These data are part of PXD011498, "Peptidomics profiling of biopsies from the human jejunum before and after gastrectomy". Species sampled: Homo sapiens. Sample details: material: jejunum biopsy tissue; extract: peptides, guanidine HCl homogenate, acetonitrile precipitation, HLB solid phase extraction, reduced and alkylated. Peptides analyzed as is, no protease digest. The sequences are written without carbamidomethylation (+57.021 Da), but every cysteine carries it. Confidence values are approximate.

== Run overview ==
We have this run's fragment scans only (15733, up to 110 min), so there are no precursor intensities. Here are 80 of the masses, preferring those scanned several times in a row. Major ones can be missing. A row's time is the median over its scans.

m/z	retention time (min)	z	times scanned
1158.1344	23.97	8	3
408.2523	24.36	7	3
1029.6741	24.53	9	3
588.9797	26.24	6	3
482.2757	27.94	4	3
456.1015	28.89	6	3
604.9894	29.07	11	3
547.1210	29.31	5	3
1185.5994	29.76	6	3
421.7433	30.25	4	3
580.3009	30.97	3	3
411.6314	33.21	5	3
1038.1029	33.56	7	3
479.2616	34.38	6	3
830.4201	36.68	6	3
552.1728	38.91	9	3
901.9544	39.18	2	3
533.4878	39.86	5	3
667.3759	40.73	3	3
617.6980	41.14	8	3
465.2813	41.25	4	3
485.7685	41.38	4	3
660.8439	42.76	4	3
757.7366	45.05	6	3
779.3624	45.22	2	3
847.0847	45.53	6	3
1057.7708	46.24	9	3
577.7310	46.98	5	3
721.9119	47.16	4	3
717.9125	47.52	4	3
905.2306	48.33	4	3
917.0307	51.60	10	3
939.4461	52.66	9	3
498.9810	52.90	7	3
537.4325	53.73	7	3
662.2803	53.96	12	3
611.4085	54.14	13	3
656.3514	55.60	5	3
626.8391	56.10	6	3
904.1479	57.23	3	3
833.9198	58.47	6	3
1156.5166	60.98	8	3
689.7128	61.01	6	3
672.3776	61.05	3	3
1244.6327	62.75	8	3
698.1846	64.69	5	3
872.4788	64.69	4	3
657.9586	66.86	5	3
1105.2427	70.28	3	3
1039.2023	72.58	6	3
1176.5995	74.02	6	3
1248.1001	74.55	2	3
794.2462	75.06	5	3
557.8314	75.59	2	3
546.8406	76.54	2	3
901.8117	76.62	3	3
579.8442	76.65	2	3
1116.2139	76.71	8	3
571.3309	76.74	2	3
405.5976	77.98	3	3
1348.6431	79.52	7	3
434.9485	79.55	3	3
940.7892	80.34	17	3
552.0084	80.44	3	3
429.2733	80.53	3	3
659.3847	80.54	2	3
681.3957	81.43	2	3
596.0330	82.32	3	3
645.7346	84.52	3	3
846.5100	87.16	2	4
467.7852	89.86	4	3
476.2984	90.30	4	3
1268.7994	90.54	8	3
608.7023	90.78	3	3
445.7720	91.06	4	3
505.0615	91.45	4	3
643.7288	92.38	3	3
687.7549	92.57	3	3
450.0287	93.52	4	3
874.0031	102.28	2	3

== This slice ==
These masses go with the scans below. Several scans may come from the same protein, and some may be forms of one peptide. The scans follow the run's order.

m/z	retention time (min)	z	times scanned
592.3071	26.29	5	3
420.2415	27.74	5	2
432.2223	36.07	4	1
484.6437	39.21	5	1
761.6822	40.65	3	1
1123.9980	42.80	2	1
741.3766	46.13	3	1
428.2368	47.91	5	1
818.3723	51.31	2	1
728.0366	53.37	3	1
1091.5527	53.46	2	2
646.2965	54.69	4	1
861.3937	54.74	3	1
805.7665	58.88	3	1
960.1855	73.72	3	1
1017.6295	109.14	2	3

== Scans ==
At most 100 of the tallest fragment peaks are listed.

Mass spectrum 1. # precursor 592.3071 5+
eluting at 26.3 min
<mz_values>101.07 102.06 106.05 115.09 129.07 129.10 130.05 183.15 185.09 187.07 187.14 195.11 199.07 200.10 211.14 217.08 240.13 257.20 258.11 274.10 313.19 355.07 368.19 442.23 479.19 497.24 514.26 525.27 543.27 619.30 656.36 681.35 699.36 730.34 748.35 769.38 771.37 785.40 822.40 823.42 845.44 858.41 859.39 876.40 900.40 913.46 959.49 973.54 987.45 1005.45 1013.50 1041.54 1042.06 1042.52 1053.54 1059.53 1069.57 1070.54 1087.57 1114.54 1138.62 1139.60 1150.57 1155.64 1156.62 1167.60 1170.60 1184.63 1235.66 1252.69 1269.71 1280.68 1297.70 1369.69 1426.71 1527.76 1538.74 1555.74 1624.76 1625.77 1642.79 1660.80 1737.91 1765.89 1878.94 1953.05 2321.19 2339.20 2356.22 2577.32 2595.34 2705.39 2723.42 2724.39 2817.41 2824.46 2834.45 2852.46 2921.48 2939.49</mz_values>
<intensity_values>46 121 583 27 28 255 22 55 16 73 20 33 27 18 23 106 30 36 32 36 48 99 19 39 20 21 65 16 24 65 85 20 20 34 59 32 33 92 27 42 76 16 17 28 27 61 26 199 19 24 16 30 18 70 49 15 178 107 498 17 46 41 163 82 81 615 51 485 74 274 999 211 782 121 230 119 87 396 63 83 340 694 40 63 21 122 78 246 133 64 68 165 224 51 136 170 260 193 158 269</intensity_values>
Annotation: y_1 (106.05) | y_6 (748.35) | b_5 (543.27) | b_6 (656.36) | b_16 (1953.05) | b_21 (2595.34) | b_22 (2724.39) | b_23 (2852.46) | b_23++ (1426.71) | y_6-H2O (730.34) | y_7-H2O (859.39) | y_17-NH3++ (1069.57) | b_5-H2O (525.27) | b_8-H2O (900.40) | b_19-NH3 (2321.19) | b_21-H2O (2577.32) | b_23-H2O (2834.45) | a_1 (102.06) | a_2 (217.08) | a_23 (2824.46)
Proposed peptide: EDLGKIM[Oxidation]DHVKKEKREKEQQEEKS
Probability: 90%

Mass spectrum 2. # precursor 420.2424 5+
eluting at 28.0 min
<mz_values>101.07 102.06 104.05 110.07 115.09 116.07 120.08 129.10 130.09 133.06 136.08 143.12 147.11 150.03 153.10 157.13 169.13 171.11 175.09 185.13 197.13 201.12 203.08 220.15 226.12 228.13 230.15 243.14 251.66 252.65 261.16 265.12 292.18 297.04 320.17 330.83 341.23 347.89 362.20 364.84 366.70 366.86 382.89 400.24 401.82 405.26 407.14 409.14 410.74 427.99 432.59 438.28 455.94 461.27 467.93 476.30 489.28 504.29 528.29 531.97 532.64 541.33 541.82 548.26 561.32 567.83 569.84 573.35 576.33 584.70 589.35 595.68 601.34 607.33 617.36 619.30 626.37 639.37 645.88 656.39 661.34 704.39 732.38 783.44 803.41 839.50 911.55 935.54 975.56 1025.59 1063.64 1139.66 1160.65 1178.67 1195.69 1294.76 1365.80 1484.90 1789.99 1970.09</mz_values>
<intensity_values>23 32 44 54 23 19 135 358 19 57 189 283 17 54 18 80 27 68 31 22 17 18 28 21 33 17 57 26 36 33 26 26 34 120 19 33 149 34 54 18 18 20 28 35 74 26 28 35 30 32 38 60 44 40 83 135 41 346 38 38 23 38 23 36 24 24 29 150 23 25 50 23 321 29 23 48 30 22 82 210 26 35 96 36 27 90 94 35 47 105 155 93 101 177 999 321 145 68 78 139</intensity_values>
Annotation: y_1 (133.06) | y_2 (261.16) | y_3 (362.20) | y_4 (461.27) | y_5+++ (197.13) | y_7 (783.44) | y_8 (911.55) | y_9 (1025.59) | y_10++ (569.84) | y_11 (1195.69) | y_12 (1294.76) | y_13 (1365.80) | y_13+++ (455.94) | y_15+++ (531.97) | b_2 (185.13) | b_3 (341.23) | b_4 (504.29) | b_4++ (252.65) | b_5 (601.34) | b_6 (732.38) | b_6++ (366.70) | b_7 (803.41) | y_2-H2O (243.14) | y_10-NH3++ (561.32) | y_11-NH3 (1178.67) | y_12-NH3++ (639.37) | b_10-NH3++ (528.29) | a_2 (157.13) | a_4 (476.30) | a_5 (573.35) | a_6 (704.39) | internal-AV-CO (143.12) | internal-AV (171.11) | internal-MA-CO (175.09) | internal-VT (201.12) | internal-MA (203.08) | internal-LN (228.13) | internal-TK (230.15) | internal-RY-CO (292.18) | internal-RY (320.17) | internal-RYPM (548.26) | Imm-M (104.05) | Imm-H (110.07) | Imm-Y (136.08)
Proposed peptide: ALRYPMAVGLNKGHKVTKN
Probability: 99%

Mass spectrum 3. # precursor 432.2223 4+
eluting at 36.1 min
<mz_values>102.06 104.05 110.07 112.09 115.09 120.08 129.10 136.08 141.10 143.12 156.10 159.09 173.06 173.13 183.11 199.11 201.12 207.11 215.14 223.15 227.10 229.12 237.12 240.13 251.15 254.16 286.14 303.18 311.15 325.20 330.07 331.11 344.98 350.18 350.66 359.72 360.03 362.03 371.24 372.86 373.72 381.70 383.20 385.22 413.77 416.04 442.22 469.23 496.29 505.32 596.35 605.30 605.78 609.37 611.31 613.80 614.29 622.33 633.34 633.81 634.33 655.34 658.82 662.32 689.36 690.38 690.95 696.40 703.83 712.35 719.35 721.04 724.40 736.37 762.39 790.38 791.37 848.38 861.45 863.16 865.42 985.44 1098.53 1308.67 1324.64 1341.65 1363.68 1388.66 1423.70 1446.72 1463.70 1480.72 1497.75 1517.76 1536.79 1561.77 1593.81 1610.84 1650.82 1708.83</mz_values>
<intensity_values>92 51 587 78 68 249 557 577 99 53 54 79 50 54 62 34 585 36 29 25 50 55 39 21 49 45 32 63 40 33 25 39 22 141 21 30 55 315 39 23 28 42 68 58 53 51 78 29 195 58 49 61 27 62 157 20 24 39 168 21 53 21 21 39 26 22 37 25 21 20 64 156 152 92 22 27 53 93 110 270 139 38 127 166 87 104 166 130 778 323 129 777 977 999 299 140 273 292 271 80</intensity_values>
Annotation: y_5 (622.33) | y_6 (736.37) | y_7 (865.42) | y_11 (1341.65) | y_12 (1497.75) | y_13 (1610.84) | b_2 (229.12) | b_3 (385.22) | b_5 (611.31) | b_6 (724.40) | b_7 (861.45) | b_11 (1423.70) | b_11++ (712.35) | b_12 (1536.79) | b_13 (1650.82) | y_2-NH3 (173.06) | y_3-NH3 (286.14) | y_5-NH3 (605.30) | y_6-NH3 (719.35) | y_7-NH3 (848.38) | y_8-NH3 (985.44) | y_9-NH3 (1098.53) | y_10-H2O++ (613.80) | y_10-NH3++ (614.29) | y_11-NH3 (1324.64) | y_11-H2O++ (662.32) | y_12-NH3 (1480.72) | y_13-NH3 (1593.81) | b_11-NH3++ (703.83) | a_2 (201.12) | a_6 (696.40) | internal-PE-CO (199.11) | internal-IH-CO (223.15) | internal-PE (227.10) | internal-IH (251.15) | internal-RP (254.16) | internal-RPE (383.20) | internal-IRPE (496.29) | Imm-E (102.06) | Imm-H (110.07) | Imm-R-NH3 (112.09) | Imm-Y (136.08)
Proposed peptide: DIRPEIHENYRING
Probability: 99%

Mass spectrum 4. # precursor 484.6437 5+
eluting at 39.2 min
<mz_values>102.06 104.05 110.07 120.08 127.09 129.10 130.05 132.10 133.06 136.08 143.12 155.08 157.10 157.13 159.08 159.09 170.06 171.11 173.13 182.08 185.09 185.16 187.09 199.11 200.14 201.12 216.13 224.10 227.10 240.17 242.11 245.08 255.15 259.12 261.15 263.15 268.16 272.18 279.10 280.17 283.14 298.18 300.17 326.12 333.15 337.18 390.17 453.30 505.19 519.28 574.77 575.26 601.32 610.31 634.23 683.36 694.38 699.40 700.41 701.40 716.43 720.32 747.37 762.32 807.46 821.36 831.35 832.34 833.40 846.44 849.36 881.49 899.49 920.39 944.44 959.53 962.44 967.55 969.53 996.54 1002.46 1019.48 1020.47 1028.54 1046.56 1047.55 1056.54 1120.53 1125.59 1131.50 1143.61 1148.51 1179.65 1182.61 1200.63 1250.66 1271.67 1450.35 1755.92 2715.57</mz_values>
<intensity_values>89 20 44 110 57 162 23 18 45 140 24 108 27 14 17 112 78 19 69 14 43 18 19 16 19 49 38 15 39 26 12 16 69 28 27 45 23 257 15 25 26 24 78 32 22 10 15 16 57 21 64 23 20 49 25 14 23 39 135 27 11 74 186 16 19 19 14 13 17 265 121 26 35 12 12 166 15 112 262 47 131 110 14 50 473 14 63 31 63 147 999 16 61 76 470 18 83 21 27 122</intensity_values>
Annotation: y_2 (326.12) | y_4 (610.31) | y_5 (747.37) | y_6 (846.44) | y_7 (959.53) | y_8 (1046.56) | y_9 (1143.61) | y_10 (1200.63) | y_11 (1271.67) | b_2 (300.17) | b_8 (1019.48) | b_9++ (574.77) | b_18++ (1047.55) | y_8-H2O (1028.54) | y_9-H2O (1125.59) | y_10-H2O (1182.61) | y_16-NH3++ (944.44) | b_8-NH3 (1002.46) | b_9-NH3 (1131.50) | a_2 (272.18) | internal-GP-CO (127.09) | internal-GP (155.08) | internal-PS-CO (157.10) | internal-IS-CO (173.13) | internal-PS (185.09) | internal-PE-CO (199.11) | internal-IS (201.12) | internal-SK (216.13) | internal-GPS-H2O (224.10) | internal-PE (227.10) | internal-GPS (242.11) | internal-DE (245.08) | internal-YD (279.10) | internal-PSI-H2O (280.17) | internal-PSI (298.18) | internal-PEY (390.17) | internal-PEYD (505.19) | internal-PEYDE (634.23) | Imm-E (102.06) | Imm-H (110.07) | Imm-F (120.08) | Imm-Y (136.08) | Imm-W (159.09)
Proposed peptide: WISKPEYDEAGPSIVHRKCF
Probability: 99%

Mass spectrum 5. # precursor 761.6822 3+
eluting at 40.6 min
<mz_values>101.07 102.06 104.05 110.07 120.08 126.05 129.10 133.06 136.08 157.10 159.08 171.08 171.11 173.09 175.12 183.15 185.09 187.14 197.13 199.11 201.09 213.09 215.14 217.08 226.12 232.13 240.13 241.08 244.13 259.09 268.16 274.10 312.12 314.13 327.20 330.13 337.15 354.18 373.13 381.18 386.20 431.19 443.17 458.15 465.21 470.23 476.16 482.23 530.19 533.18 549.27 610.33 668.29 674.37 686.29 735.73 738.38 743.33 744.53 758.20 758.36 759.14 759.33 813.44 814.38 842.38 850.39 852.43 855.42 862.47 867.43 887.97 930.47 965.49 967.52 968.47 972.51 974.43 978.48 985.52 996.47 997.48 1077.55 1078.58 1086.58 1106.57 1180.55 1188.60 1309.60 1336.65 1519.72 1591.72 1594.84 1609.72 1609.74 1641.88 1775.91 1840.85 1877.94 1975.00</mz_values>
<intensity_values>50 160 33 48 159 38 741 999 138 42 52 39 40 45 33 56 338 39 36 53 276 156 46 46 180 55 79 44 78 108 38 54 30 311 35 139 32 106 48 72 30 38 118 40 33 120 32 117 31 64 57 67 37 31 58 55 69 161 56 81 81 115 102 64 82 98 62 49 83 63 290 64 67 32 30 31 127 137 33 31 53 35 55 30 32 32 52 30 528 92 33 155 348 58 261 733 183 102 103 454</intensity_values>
Annotation: y_1 (133.06) | y_2 (232.13) | y_10 (974.43) | y_17 (1840.85) | b_2 (185.09) | b_3 (314.13) | b_4 (443.17) | b_6 (668.29) | b_10 (1180.55) | b_11 (1309.60) | b_13 (1519.72) | a_2 (157.10) | internal-PLG (268.16) | internal-AEE-H2O (312.12) | internal-AEE (330.13) | internal-PQQ (354.18) | internal-KQE (386.20) | internal-PLGSD (470.23) | internal-PQQQ (482.23) | internal-PQQQK (610.33) | Imm-Q (101.07) | Imm-E (102.06)
Proposed peptide: [Acetyl]-AAEEPQQQKQEPLGSDSEGVN
Probability: 90%

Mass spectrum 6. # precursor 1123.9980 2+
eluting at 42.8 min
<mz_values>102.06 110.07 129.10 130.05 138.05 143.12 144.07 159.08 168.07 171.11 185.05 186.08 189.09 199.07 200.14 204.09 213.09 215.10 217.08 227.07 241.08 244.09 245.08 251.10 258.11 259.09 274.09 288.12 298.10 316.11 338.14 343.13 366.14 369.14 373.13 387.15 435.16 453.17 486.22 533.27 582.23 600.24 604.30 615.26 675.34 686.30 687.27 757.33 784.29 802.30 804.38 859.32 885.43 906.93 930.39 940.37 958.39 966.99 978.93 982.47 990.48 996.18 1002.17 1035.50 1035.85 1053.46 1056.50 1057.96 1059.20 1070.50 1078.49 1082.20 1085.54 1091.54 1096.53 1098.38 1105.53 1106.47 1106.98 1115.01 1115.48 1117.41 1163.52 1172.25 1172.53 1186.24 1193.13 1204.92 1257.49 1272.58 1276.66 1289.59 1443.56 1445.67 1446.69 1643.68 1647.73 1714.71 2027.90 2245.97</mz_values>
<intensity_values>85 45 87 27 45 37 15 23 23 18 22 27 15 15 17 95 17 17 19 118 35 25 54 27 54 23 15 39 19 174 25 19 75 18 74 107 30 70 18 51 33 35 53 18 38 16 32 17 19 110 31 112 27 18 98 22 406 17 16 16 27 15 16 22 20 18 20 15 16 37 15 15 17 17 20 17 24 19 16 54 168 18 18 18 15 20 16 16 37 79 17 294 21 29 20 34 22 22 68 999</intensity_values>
Annotation: y_5 (533.27) | y_6 (604.30) | y_7 (675.34) | y_8 (804.38) | y_10 (990.48) | y_11 (1105.53) | y_13 (1289.59) | y_15 (1445.67) | y_17 (1647.73) | b_3 (366.14) | b_4 (453.17) | b_5 (600.24) | b_6 (687.27) | b_7 (802.30) | b_8 (859.32) | b_9 (958.39) | b_12 (1257.49) | b_16 (1643.68) | b_17 (1714.71) | b_19++ (978.93) | b_20 (2027.90) | b_21++ (1057.96) | y_9-H2O (885.43) | y_13-NH3 (1272.58) | b_4-H2O (435.16) | b_5-H2O (582.23) | b_7-H2O (784.29) | b_9-H2O (940.37) | a_3 (338.14) | a_9 (930.39) | parent-NH3++ (1115.48) | internal-AS (159.08) | internal-AK (200.14) | internal-PSDS (387.15) | internal-PSDSV (486.22) | internal-PSDSVE (615.26) | Imm-E (102.06) | Imm-H (110.07)
Proposed peptide: [Acetyl]-ADHSFSDGVPSDSVEAAKNASN
Probability: 99%

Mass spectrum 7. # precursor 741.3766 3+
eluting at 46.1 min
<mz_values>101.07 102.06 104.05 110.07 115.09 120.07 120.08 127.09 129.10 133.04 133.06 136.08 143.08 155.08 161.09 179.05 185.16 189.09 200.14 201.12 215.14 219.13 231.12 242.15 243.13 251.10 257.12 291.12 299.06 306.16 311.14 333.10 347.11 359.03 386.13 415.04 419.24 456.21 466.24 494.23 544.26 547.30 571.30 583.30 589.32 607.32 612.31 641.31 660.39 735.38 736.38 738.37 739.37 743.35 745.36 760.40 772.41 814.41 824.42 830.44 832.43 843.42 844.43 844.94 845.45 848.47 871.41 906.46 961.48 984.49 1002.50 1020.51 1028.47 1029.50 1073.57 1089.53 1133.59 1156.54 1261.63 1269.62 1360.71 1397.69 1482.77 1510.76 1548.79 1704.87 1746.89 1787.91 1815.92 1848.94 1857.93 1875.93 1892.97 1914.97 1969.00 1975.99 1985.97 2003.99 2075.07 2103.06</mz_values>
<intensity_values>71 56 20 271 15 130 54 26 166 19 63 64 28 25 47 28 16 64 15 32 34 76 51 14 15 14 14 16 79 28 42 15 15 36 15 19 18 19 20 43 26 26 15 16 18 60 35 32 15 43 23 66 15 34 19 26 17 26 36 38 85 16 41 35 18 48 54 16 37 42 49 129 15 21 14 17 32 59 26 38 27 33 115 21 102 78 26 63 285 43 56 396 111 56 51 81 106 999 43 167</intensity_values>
Annotation: y_1 (120.07) | y_2 (219.13) | y_7 (830.44) | y_8 (961.48) | y_9 (1089.53) | b_2 (189.09) | b_5 (494.23) | b_6 (607.32) | b_7 (735.38) | b_10 (1020.51) | b_11 (1133.59) | b_14 (1548.79) | b_16 (1746.89) | b_17 (1875.93) | b_18 (2003.99) | b_18++ (1002.50) | b_19 (2103.06) | y_1-H2O (102.06) | y_2-H2O (201.12) | y_16-NH3 (1848.94) | b_17-H2O (1857.93) | b_18-H2O (1985.97) | a_2 (161.09) | a_5 (466.24) | a_18 (1975.99) | a_19 (2075.07) | internal-IQ (242.15) | internal-PAH (306.16) | internal-PAHI (419.24) | internal-PTEQ (456.21) | internal-PAHIQ (547.30) | Imm-M (104.05) | Imm-H (110.07)
Proposed peptide: STPAHIQIGDIQMRPTEQVT
Probability: 99%

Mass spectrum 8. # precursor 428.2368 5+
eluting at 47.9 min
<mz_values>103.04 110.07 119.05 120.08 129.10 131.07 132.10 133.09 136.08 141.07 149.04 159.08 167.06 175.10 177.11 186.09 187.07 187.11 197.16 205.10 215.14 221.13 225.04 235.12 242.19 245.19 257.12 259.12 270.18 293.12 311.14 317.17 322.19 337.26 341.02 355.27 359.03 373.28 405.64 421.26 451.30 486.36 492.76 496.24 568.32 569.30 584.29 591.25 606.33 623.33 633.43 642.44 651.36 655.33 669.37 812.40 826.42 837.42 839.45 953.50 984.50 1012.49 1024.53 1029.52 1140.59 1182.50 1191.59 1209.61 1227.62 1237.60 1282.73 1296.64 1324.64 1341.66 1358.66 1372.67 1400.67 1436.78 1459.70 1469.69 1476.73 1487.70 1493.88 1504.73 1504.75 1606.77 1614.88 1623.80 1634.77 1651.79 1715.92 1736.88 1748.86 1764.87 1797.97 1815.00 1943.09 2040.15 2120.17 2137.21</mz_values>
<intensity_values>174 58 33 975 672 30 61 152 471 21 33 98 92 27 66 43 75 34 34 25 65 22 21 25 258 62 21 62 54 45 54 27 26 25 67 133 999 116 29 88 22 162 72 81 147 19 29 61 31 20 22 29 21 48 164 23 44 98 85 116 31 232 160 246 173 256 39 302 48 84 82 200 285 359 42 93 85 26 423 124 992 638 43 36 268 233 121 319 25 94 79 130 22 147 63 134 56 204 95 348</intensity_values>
Annotation: y_1 (132.10) | y_2 (245.19) | y_3 (373.28) | y_4 (486.36) | y_5 (633.43) | b_7 (826.42) | b_8 (1012.49) | b_9 (1140.59) | b_10 (1227.62) | b_11 (1341.66) | b_12 (1504.73) | b_13 (1651.79) | b_14 (1764.87) | y_3-H2O (355.27) | b_10-H2O (1209.61) | b_11-NH3 (1324.64) | b_12-NH3 (1487.70) | b_13-NH3 (1634.77) | a_8 (984.50) | a_12 (1476.73) | a_13 (1623.80) | a_14 (1736.88) | Imm-F (120.08) | Imm-Y (136.08)
Proposed peptide: PREDRATWKSNYFLKII
Probability: 98%

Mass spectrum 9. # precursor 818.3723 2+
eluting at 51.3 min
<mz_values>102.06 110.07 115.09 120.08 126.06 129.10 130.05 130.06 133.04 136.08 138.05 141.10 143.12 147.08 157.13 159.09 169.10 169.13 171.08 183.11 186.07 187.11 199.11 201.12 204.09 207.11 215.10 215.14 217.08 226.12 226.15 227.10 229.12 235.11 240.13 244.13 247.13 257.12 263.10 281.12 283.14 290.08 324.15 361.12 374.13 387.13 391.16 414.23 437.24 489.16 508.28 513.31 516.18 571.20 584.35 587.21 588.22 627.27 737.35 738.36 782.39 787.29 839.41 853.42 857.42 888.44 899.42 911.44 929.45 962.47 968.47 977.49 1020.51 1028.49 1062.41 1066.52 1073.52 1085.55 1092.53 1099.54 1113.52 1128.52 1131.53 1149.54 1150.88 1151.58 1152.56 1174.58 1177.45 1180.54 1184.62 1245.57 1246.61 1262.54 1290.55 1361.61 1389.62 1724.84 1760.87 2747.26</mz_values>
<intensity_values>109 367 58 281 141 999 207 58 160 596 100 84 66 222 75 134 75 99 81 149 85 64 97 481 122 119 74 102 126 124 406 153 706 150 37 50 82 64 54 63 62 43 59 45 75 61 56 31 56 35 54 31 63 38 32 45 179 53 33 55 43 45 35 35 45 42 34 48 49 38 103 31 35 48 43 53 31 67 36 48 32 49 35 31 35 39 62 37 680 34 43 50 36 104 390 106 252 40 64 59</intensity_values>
Annotation: y_2 (247.13) | y_9 (1085.55) | y_10 (1245.57) | b_2 (263.10) | b_3 (391.16) | b_9 (1177.45) | b_10 (1290.55) | b_11 (1389.62) | y_2-H2O (229.12) | b_3-NH3 (374.13) | a_2 (235.11) | a_11 (1361.61) | Imm-E (102.06) | Imm-F (120.08) | Imm-C(cam) (133.04)
Proposed peptide: DFQCPREEDIVEV
Probability: 95%

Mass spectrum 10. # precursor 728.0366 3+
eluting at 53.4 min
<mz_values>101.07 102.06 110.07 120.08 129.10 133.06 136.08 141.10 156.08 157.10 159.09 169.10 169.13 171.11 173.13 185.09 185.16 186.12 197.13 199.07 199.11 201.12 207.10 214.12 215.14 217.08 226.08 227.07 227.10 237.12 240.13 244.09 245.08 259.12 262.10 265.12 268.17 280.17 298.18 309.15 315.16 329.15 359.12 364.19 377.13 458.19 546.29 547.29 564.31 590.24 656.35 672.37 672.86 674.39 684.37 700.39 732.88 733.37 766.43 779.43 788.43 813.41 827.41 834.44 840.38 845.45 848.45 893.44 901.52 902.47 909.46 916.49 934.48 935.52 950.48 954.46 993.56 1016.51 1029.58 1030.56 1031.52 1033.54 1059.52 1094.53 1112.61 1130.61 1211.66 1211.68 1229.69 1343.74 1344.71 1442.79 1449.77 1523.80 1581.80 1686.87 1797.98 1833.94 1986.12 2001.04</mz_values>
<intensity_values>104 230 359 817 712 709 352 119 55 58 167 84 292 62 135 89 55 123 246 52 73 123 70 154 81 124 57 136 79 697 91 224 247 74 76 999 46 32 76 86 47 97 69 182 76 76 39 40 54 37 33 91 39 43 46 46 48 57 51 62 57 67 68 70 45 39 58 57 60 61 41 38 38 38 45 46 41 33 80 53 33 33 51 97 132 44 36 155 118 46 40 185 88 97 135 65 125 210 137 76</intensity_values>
Annotation: y_1 (133.06) | y_2 (262.10) | y_3 (377.13) | y_5 (590.24) | b_2 (265.12) | b_3 (364.19) | y_2-H2O (244.09) | y_2-NH3 (245.08) | y_3-H2O (359.12) | y_4-H2O (458.19) | b_14-NH3++ (788.43) | b_15-NH3++ (845.45) | a_2 (237.12) | internal-PVT-H2O (280.17) | internal-PVT (298.18) | internal-TVN (315.16) | internal-NVD (329.15) | internal-PVTTF (546.29) | internal-PVTTFK (674.39) | Imm-E (102.06) | Imm-F (120.08) | Imm-Y (136.08)
Proposed peptide: TYVPVTTFKNLQTVNVDEN
Probability: 90%

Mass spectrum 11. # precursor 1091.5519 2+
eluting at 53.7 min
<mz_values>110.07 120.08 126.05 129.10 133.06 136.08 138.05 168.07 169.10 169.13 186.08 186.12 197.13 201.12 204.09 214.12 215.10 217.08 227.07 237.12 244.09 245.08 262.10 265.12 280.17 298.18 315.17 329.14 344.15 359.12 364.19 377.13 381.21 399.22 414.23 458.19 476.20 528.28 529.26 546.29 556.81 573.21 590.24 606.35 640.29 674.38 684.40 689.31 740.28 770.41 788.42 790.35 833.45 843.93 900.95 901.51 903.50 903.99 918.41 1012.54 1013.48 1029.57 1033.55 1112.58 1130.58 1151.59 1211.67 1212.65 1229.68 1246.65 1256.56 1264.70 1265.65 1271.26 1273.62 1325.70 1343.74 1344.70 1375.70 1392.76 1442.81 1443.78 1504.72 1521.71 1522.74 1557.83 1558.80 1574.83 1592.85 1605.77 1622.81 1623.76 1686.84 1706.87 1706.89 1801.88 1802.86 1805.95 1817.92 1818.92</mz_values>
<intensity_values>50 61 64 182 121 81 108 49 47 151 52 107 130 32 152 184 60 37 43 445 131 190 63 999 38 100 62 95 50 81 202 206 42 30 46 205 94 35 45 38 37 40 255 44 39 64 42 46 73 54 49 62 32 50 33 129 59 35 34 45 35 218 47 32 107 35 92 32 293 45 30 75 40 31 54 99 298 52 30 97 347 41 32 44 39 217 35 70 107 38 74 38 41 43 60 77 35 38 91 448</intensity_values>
Same neutral mass as scan 10, at another charge and at about the same time. Recurring here: that scan's b_2, b_3, y_1, y_2, y_3 and y_5.
Annotation: y_1 (133.06) | y_2 (262.10) | y_3 (377.13) | y_4 (476.20) | y_5 (590.24) | y_6 (689.31) | y_7 (790.35) | y_8 (918.41) | y_11 (1273.62) | y_14 (1622.81) | y_16 (1818.92) | b_2 (265.12) | b_3 (364.19) | b_10 (1151.59) | b_11 (1264.70) | b_12 (1392.76) | b_14 (1592.85) | b_15 (1706.89) | b_16 (1805.95) | b_16++ (903.50) | y_2-H2O (244.09) | y_2-NH3 (245.08) | y_3-H2O (359.12) | y_4-H2O (458.19) | y_5-NH3 (573.21) | y_9-H2O (1013.48) | y_13-NH3 (1504.72) | y_14-NH3 (1605.77) | y_16-NH3 (1801.88) | y_16-H2O++ (900.95) | b_14-NH3++ (788.42) | a_2 (237.12) | internal-VP-CO (169.13) | internal-VN-CO (186.12) | internal-VP (197.13) | internal-VT (201.12) | internal-VN (214.12) | internal-VD (215.10) | internal-PVT-H2O (280.17) | internal-PVT (298.18) | internal-TVN (315.17) | internal-NVD (329.14) | internal-VDE (344.15) | internal-PVTT (399.22) | internal-TVNV (414.23) | internal-PVTTF (546.29) | internal-PVTTFK (674.38) | Imm-F (120.08) | Imm-Y (136.08)
Proposed peptide: TYVPVTTFKNLQTVNVDEN
Probability: 99%

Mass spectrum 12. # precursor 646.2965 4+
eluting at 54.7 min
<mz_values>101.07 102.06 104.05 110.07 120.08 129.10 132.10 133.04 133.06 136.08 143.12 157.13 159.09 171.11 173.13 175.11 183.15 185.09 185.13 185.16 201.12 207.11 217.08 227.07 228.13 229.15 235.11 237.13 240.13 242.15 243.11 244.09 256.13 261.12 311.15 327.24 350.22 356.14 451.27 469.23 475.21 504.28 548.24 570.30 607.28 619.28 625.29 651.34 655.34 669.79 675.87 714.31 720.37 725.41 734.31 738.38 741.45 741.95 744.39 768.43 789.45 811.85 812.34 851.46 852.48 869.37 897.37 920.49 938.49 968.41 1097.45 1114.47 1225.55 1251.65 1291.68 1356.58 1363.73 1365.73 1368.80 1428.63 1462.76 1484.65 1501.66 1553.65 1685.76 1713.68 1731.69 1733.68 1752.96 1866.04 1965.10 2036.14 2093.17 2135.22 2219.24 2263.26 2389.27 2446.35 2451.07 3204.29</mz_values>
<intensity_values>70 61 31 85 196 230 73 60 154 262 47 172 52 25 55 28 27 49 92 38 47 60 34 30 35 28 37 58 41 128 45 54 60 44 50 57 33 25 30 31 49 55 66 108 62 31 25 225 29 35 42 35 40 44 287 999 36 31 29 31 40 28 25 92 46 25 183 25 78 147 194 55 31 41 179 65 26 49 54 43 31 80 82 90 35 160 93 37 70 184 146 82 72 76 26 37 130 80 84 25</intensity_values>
Annotation: y_1 (132.10) | y_4 (504.28) | y_5 (651.34) | y_6 (738.38) | y_7 (851.46) | y_8 (938.49) | b_4 (548.24) | b_5 (619.28) | b_6 (734.31) | b_7 (897.37) | b_8 (968.41) | b_9 (1097.45) | b_10 (1225.55) | b_11 (1356.58) | b_12++ (714.31) | b_13 (1484.65) | b_15 (1731.69) | b_21 (2451.07) | y_6-H2O (720.37) | y_8-H2O (920.49) | b_11-H2O++ (669.79) | b_15-H2O (1713.68) | a_1 (102.06) | a_7 (869.37) | internal-SL-CO (173.13) | internal-SL (201.12) | internal-YA-CO (207.11) | internal-SE (217.08) | internal-YA (235.11) | Imm-M (104.05) | Imm-F (120.08) | Imm-C(cam) (133.04) | Imm-Y (136.08)
Proposed peptide: ERFDADYAEKMAGCSLSFRSEL
Probability: 98%

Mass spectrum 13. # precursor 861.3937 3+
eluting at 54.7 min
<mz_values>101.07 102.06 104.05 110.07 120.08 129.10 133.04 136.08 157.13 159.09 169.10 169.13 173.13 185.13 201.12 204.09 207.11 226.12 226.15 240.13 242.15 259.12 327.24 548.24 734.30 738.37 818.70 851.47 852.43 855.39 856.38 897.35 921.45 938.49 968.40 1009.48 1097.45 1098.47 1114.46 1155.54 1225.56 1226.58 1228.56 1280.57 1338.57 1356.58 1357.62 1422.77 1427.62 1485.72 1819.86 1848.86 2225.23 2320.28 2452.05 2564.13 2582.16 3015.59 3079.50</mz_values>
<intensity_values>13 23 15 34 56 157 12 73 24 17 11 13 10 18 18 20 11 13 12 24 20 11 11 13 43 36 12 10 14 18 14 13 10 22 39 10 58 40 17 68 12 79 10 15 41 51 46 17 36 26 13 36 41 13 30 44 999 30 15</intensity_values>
Same neutral mass as scan 12, in a different charge state and at about the same time. Recurring here: that scan's b_6, b_8, b_9, b_10, b_11, y_6, y_7 and y_8.
Annotation: y_6 (738.37) | y_7 (851.47) | y_8 (938.49) | y_10 (1155.54) | y_11 (1226.58) | y_12 (1357.62) | y_13 (1485.72) | y_16 (1848.86) | b_4 (548.24) | b_6 (734.30) | b_8 (968.40) | b_9 (1097.45) | b_10 (1225.56) | b_11 (1356.58) | b_12 (1427.62) | b_11-H2O (1338.57) | a_1 (102.06) | parent-H2O+++ (855.39) | parent (2582.16) | Imm-M (104.05) | Imm-F (120.08) | Imm-C(cam) (133.04) | Imm-Y (136.08)
Proposed peptide: ERFDADYAEKMAGCSLSFRSEL
Probability: 90%

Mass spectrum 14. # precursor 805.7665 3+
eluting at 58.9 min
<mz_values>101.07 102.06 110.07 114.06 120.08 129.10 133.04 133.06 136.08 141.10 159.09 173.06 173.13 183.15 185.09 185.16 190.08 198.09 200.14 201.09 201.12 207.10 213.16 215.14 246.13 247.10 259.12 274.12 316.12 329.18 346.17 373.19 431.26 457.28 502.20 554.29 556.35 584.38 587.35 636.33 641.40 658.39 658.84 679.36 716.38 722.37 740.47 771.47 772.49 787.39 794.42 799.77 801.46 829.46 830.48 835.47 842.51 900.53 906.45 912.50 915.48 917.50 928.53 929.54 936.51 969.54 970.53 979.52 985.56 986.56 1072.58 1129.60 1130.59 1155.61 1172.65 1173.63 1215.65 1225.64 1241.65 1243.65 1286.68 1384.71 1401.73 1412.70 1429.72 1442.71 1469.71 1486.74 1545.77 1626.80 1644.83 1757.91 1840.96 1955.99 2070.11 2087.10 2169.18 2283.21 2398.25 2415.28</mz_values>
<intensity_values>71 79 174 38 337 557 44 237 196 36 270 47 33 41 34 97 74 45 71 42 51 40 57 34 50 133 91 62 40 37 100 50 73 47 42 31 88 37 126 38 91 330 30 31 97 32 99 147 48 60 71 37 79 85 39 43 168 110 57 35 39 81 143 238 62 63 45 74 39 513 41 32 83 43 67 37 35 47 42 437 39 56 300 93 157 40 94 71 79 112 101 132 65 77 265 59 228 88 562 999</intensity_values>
Annotation: y_1 (133.06) | y_2 (190.08) | y_3 (247.10) | y_4 (346.17) | y_6 (587.35) | y_7 (658.39) | y_8 (771.47) | y_9 (842.51) | y_10 (929.54) | y_11 (986.56) | y_12 (1172.65) | y_13 (1286.68) | y_21 (2087.10) | b_1 (114.06) | b_2 (201.09) | b_3 (329.18) | b_4 (457.28) | b_5 (556.35) | b_6 (716.38) | b_7 (829.46) | b_8 (928.53) | b_10 (1072.58) | b_11 (1129.60) | b_12 (1243.65) | b_13 (1429.72) | b_14 (1486.74) | b_15++ (787.39) | b_17 (1757.91) | b_20 (2070.11) | b_21 (2169.18) | b_23 (2283.21) | y_2-NH3 (173.06) | y_11-NH3 (969.54) | y_12-NH3 (1155.61) | b_12-H2O (1225.64) | b_13-NH3 (1412.70) | b_14-NH3 (1469.71) | b_16-H2O (1626.80) | b_18-NH3++ (906.45) | a_7 (801.46) | a_8 (900.53) | a_12 (1215.65) | a_13 (1401.73) | parent-H2O+++ (799.77) | parent (2415.28) | internal-IV-CO (185.16) | internal-AK (200.14) | internal-IV (213.16) | internal-CI-CO (246.13) | internal-CI (274.12) | internal-GSGN (316.12) | internal-VCI (373.19) | Imm-C(cam) (133.04) | Imm-W (159.09)
Proposed peptide: [Acetyl]-ASKKVCIVGSGNWGSAIAKIVGGN
Probability: 99%

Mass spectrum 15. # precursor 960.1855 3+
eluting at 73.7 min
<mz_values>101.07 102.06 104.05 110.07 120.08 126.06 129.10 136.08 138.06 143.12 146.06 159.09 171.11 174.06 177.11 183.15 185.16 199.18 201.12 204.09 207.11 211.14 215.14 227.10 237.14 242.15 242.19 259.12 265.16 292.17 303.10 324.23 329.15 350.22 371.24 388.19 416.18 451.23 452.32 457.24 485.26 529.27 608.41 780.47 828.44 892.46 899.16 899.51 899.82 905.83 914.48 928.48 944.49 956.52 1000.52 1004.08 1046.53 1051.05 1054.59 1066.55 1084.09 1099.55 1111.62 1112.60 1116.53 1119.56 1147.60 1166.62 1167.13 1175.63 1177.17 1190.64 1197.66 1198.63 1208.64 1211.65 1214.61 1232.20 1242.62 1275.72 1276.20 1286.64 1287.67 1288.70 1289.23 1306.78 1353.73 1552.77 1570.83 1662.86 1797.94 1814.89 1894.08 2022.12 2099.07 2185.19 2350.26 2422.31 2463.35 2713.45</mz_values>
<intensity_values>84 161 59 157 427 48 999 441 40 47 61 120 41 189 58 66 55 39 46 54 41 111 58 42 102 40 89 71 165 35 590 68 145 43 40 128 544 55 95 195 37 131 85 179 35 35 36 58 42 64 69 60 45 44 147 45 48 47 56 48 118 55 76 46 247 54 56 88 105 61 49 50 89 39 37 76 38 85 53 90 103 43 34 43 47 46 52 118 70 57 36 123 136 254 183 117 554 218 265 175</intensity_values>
Annotation: y_2 (329.15) | y_3 (457.24) | y_6 (780.47) | y_19++ (1111.62) | y_20 (2350.26) | y_20++ (1175.63) | y_21 (2463.35) | y_21++ (1232.20) | y_22++ (1288.70) | b_1 (174.06) | b_2 (303.10) | b_3 (416.18) | b_4 (529.27) | b_9 (1116.53) | b_13 (1552.77) | b_15 (1814.89) | b_17++ (1000.52) | b_18 (2099.07) | b_21 (2422.31) | b_21++ (1211.65) | b_22++ (1275.72) | b_23 (2713.45) | y_20-H2O++ (1166.62) | y_20-NH3++ (1167.13) | a_1 (146.06) | a_3 (388.19) | internal-PL-CO (183.15) | internal-PL (211.14) | internal-IQ (242.15) | internal-IK (242.19) | internal-KY (292.17) | internal-PLI (324.23) | internal-PLIK (452.32) | Imm-Q (101.07) | Imm-E (102.06) | Imm-M (104.05) | Imm-F (120.08) | Imm-Y (136.08)
Proposed peptide: [Acetyl]-MELIQDTSRPPLEYVKGVPLIKYF
Probability: 99%

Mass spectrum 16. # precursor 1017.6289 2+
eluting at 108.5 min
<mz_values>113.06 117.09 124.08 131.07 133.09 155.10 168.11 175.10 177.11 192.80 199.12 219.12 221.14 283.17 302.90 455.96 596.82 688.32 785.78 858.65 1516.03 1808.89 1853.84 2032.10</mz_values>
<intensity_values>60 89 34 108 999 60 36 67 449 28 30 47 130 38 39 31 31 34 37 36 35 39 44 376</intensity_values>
Annotation: no ion series assigned
Proposed peptide: not identified

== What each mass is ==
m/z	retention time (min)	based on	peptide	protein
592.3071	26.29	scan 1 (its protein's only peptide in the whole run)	EDLGKIM[Oxidation]DHVKKEKREKEQQEEKS	TYW1B (or a close relative) (rests on one peptide)
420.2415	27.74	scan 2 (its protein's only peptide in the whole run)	ALRYPMAVGLNKGHKVTKN	RPL36 (rests on one peptide)
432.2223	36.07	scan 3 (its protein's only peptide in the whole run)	DIRPEIHENYRING	ATP6V1G1 (rests on one peptide)
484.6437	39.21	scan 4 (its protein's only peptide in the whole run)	WISKPEYDEAGPSIVHRKCF	ACTG2 (rests on one peptide)
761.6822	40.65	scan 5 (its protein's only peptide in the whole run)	[Acetyl]-AAEEPQQQKQEPLGSDSEGVN	OTUB1 (rests on one peptide)
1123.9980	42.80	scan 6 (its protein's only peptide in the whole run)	[Acetyl]-ADHSFSDGVPSDSVEAAKNASN	NAP1L4 (rests on one peptide)
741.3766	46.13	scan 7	STPAHIQIGDIQMRPTEQVT	DHRS11
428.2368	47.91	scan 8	PREDRATWKSNYFLKII	RPLP0P6 (or a close relative)
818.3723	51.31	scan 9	DFQCPREEDIVEV	PRG3
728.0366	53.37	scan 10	TYVPVTTFKNLQTVNVDEN	RPL31
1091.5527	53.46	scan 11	TYVPVTTFKNLQTVNVDEN	RPL31
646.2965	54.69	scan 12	ERFDADYAEKMAGCSLSFRSEL	SULT1A1 (or a close relative)
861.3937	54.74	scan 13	ERFDADYAEKMAGCSLSFRSEL	SULT1A1 (or a close relative)
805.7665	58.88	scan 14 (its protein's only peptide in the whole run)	[Acetyl]-ASKKVCIVGSGNWGSAIAKIVGGN	GPD1 (rests on one peptide)
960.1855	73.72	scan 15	[Acetyl]-MELIQDTSRPPLEYVKGVPLIKYF	SULT1A1 (or a close relative)
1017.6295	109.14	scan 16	no label	-

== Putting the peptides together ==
- Scans 12, 13 and 15: 2 peptides of Sulfotransferase 1A1 (SULT1A1, P50225). These scans cover residues 1-24 and 274-295 of its 295 residues. Each could also come from a close relative.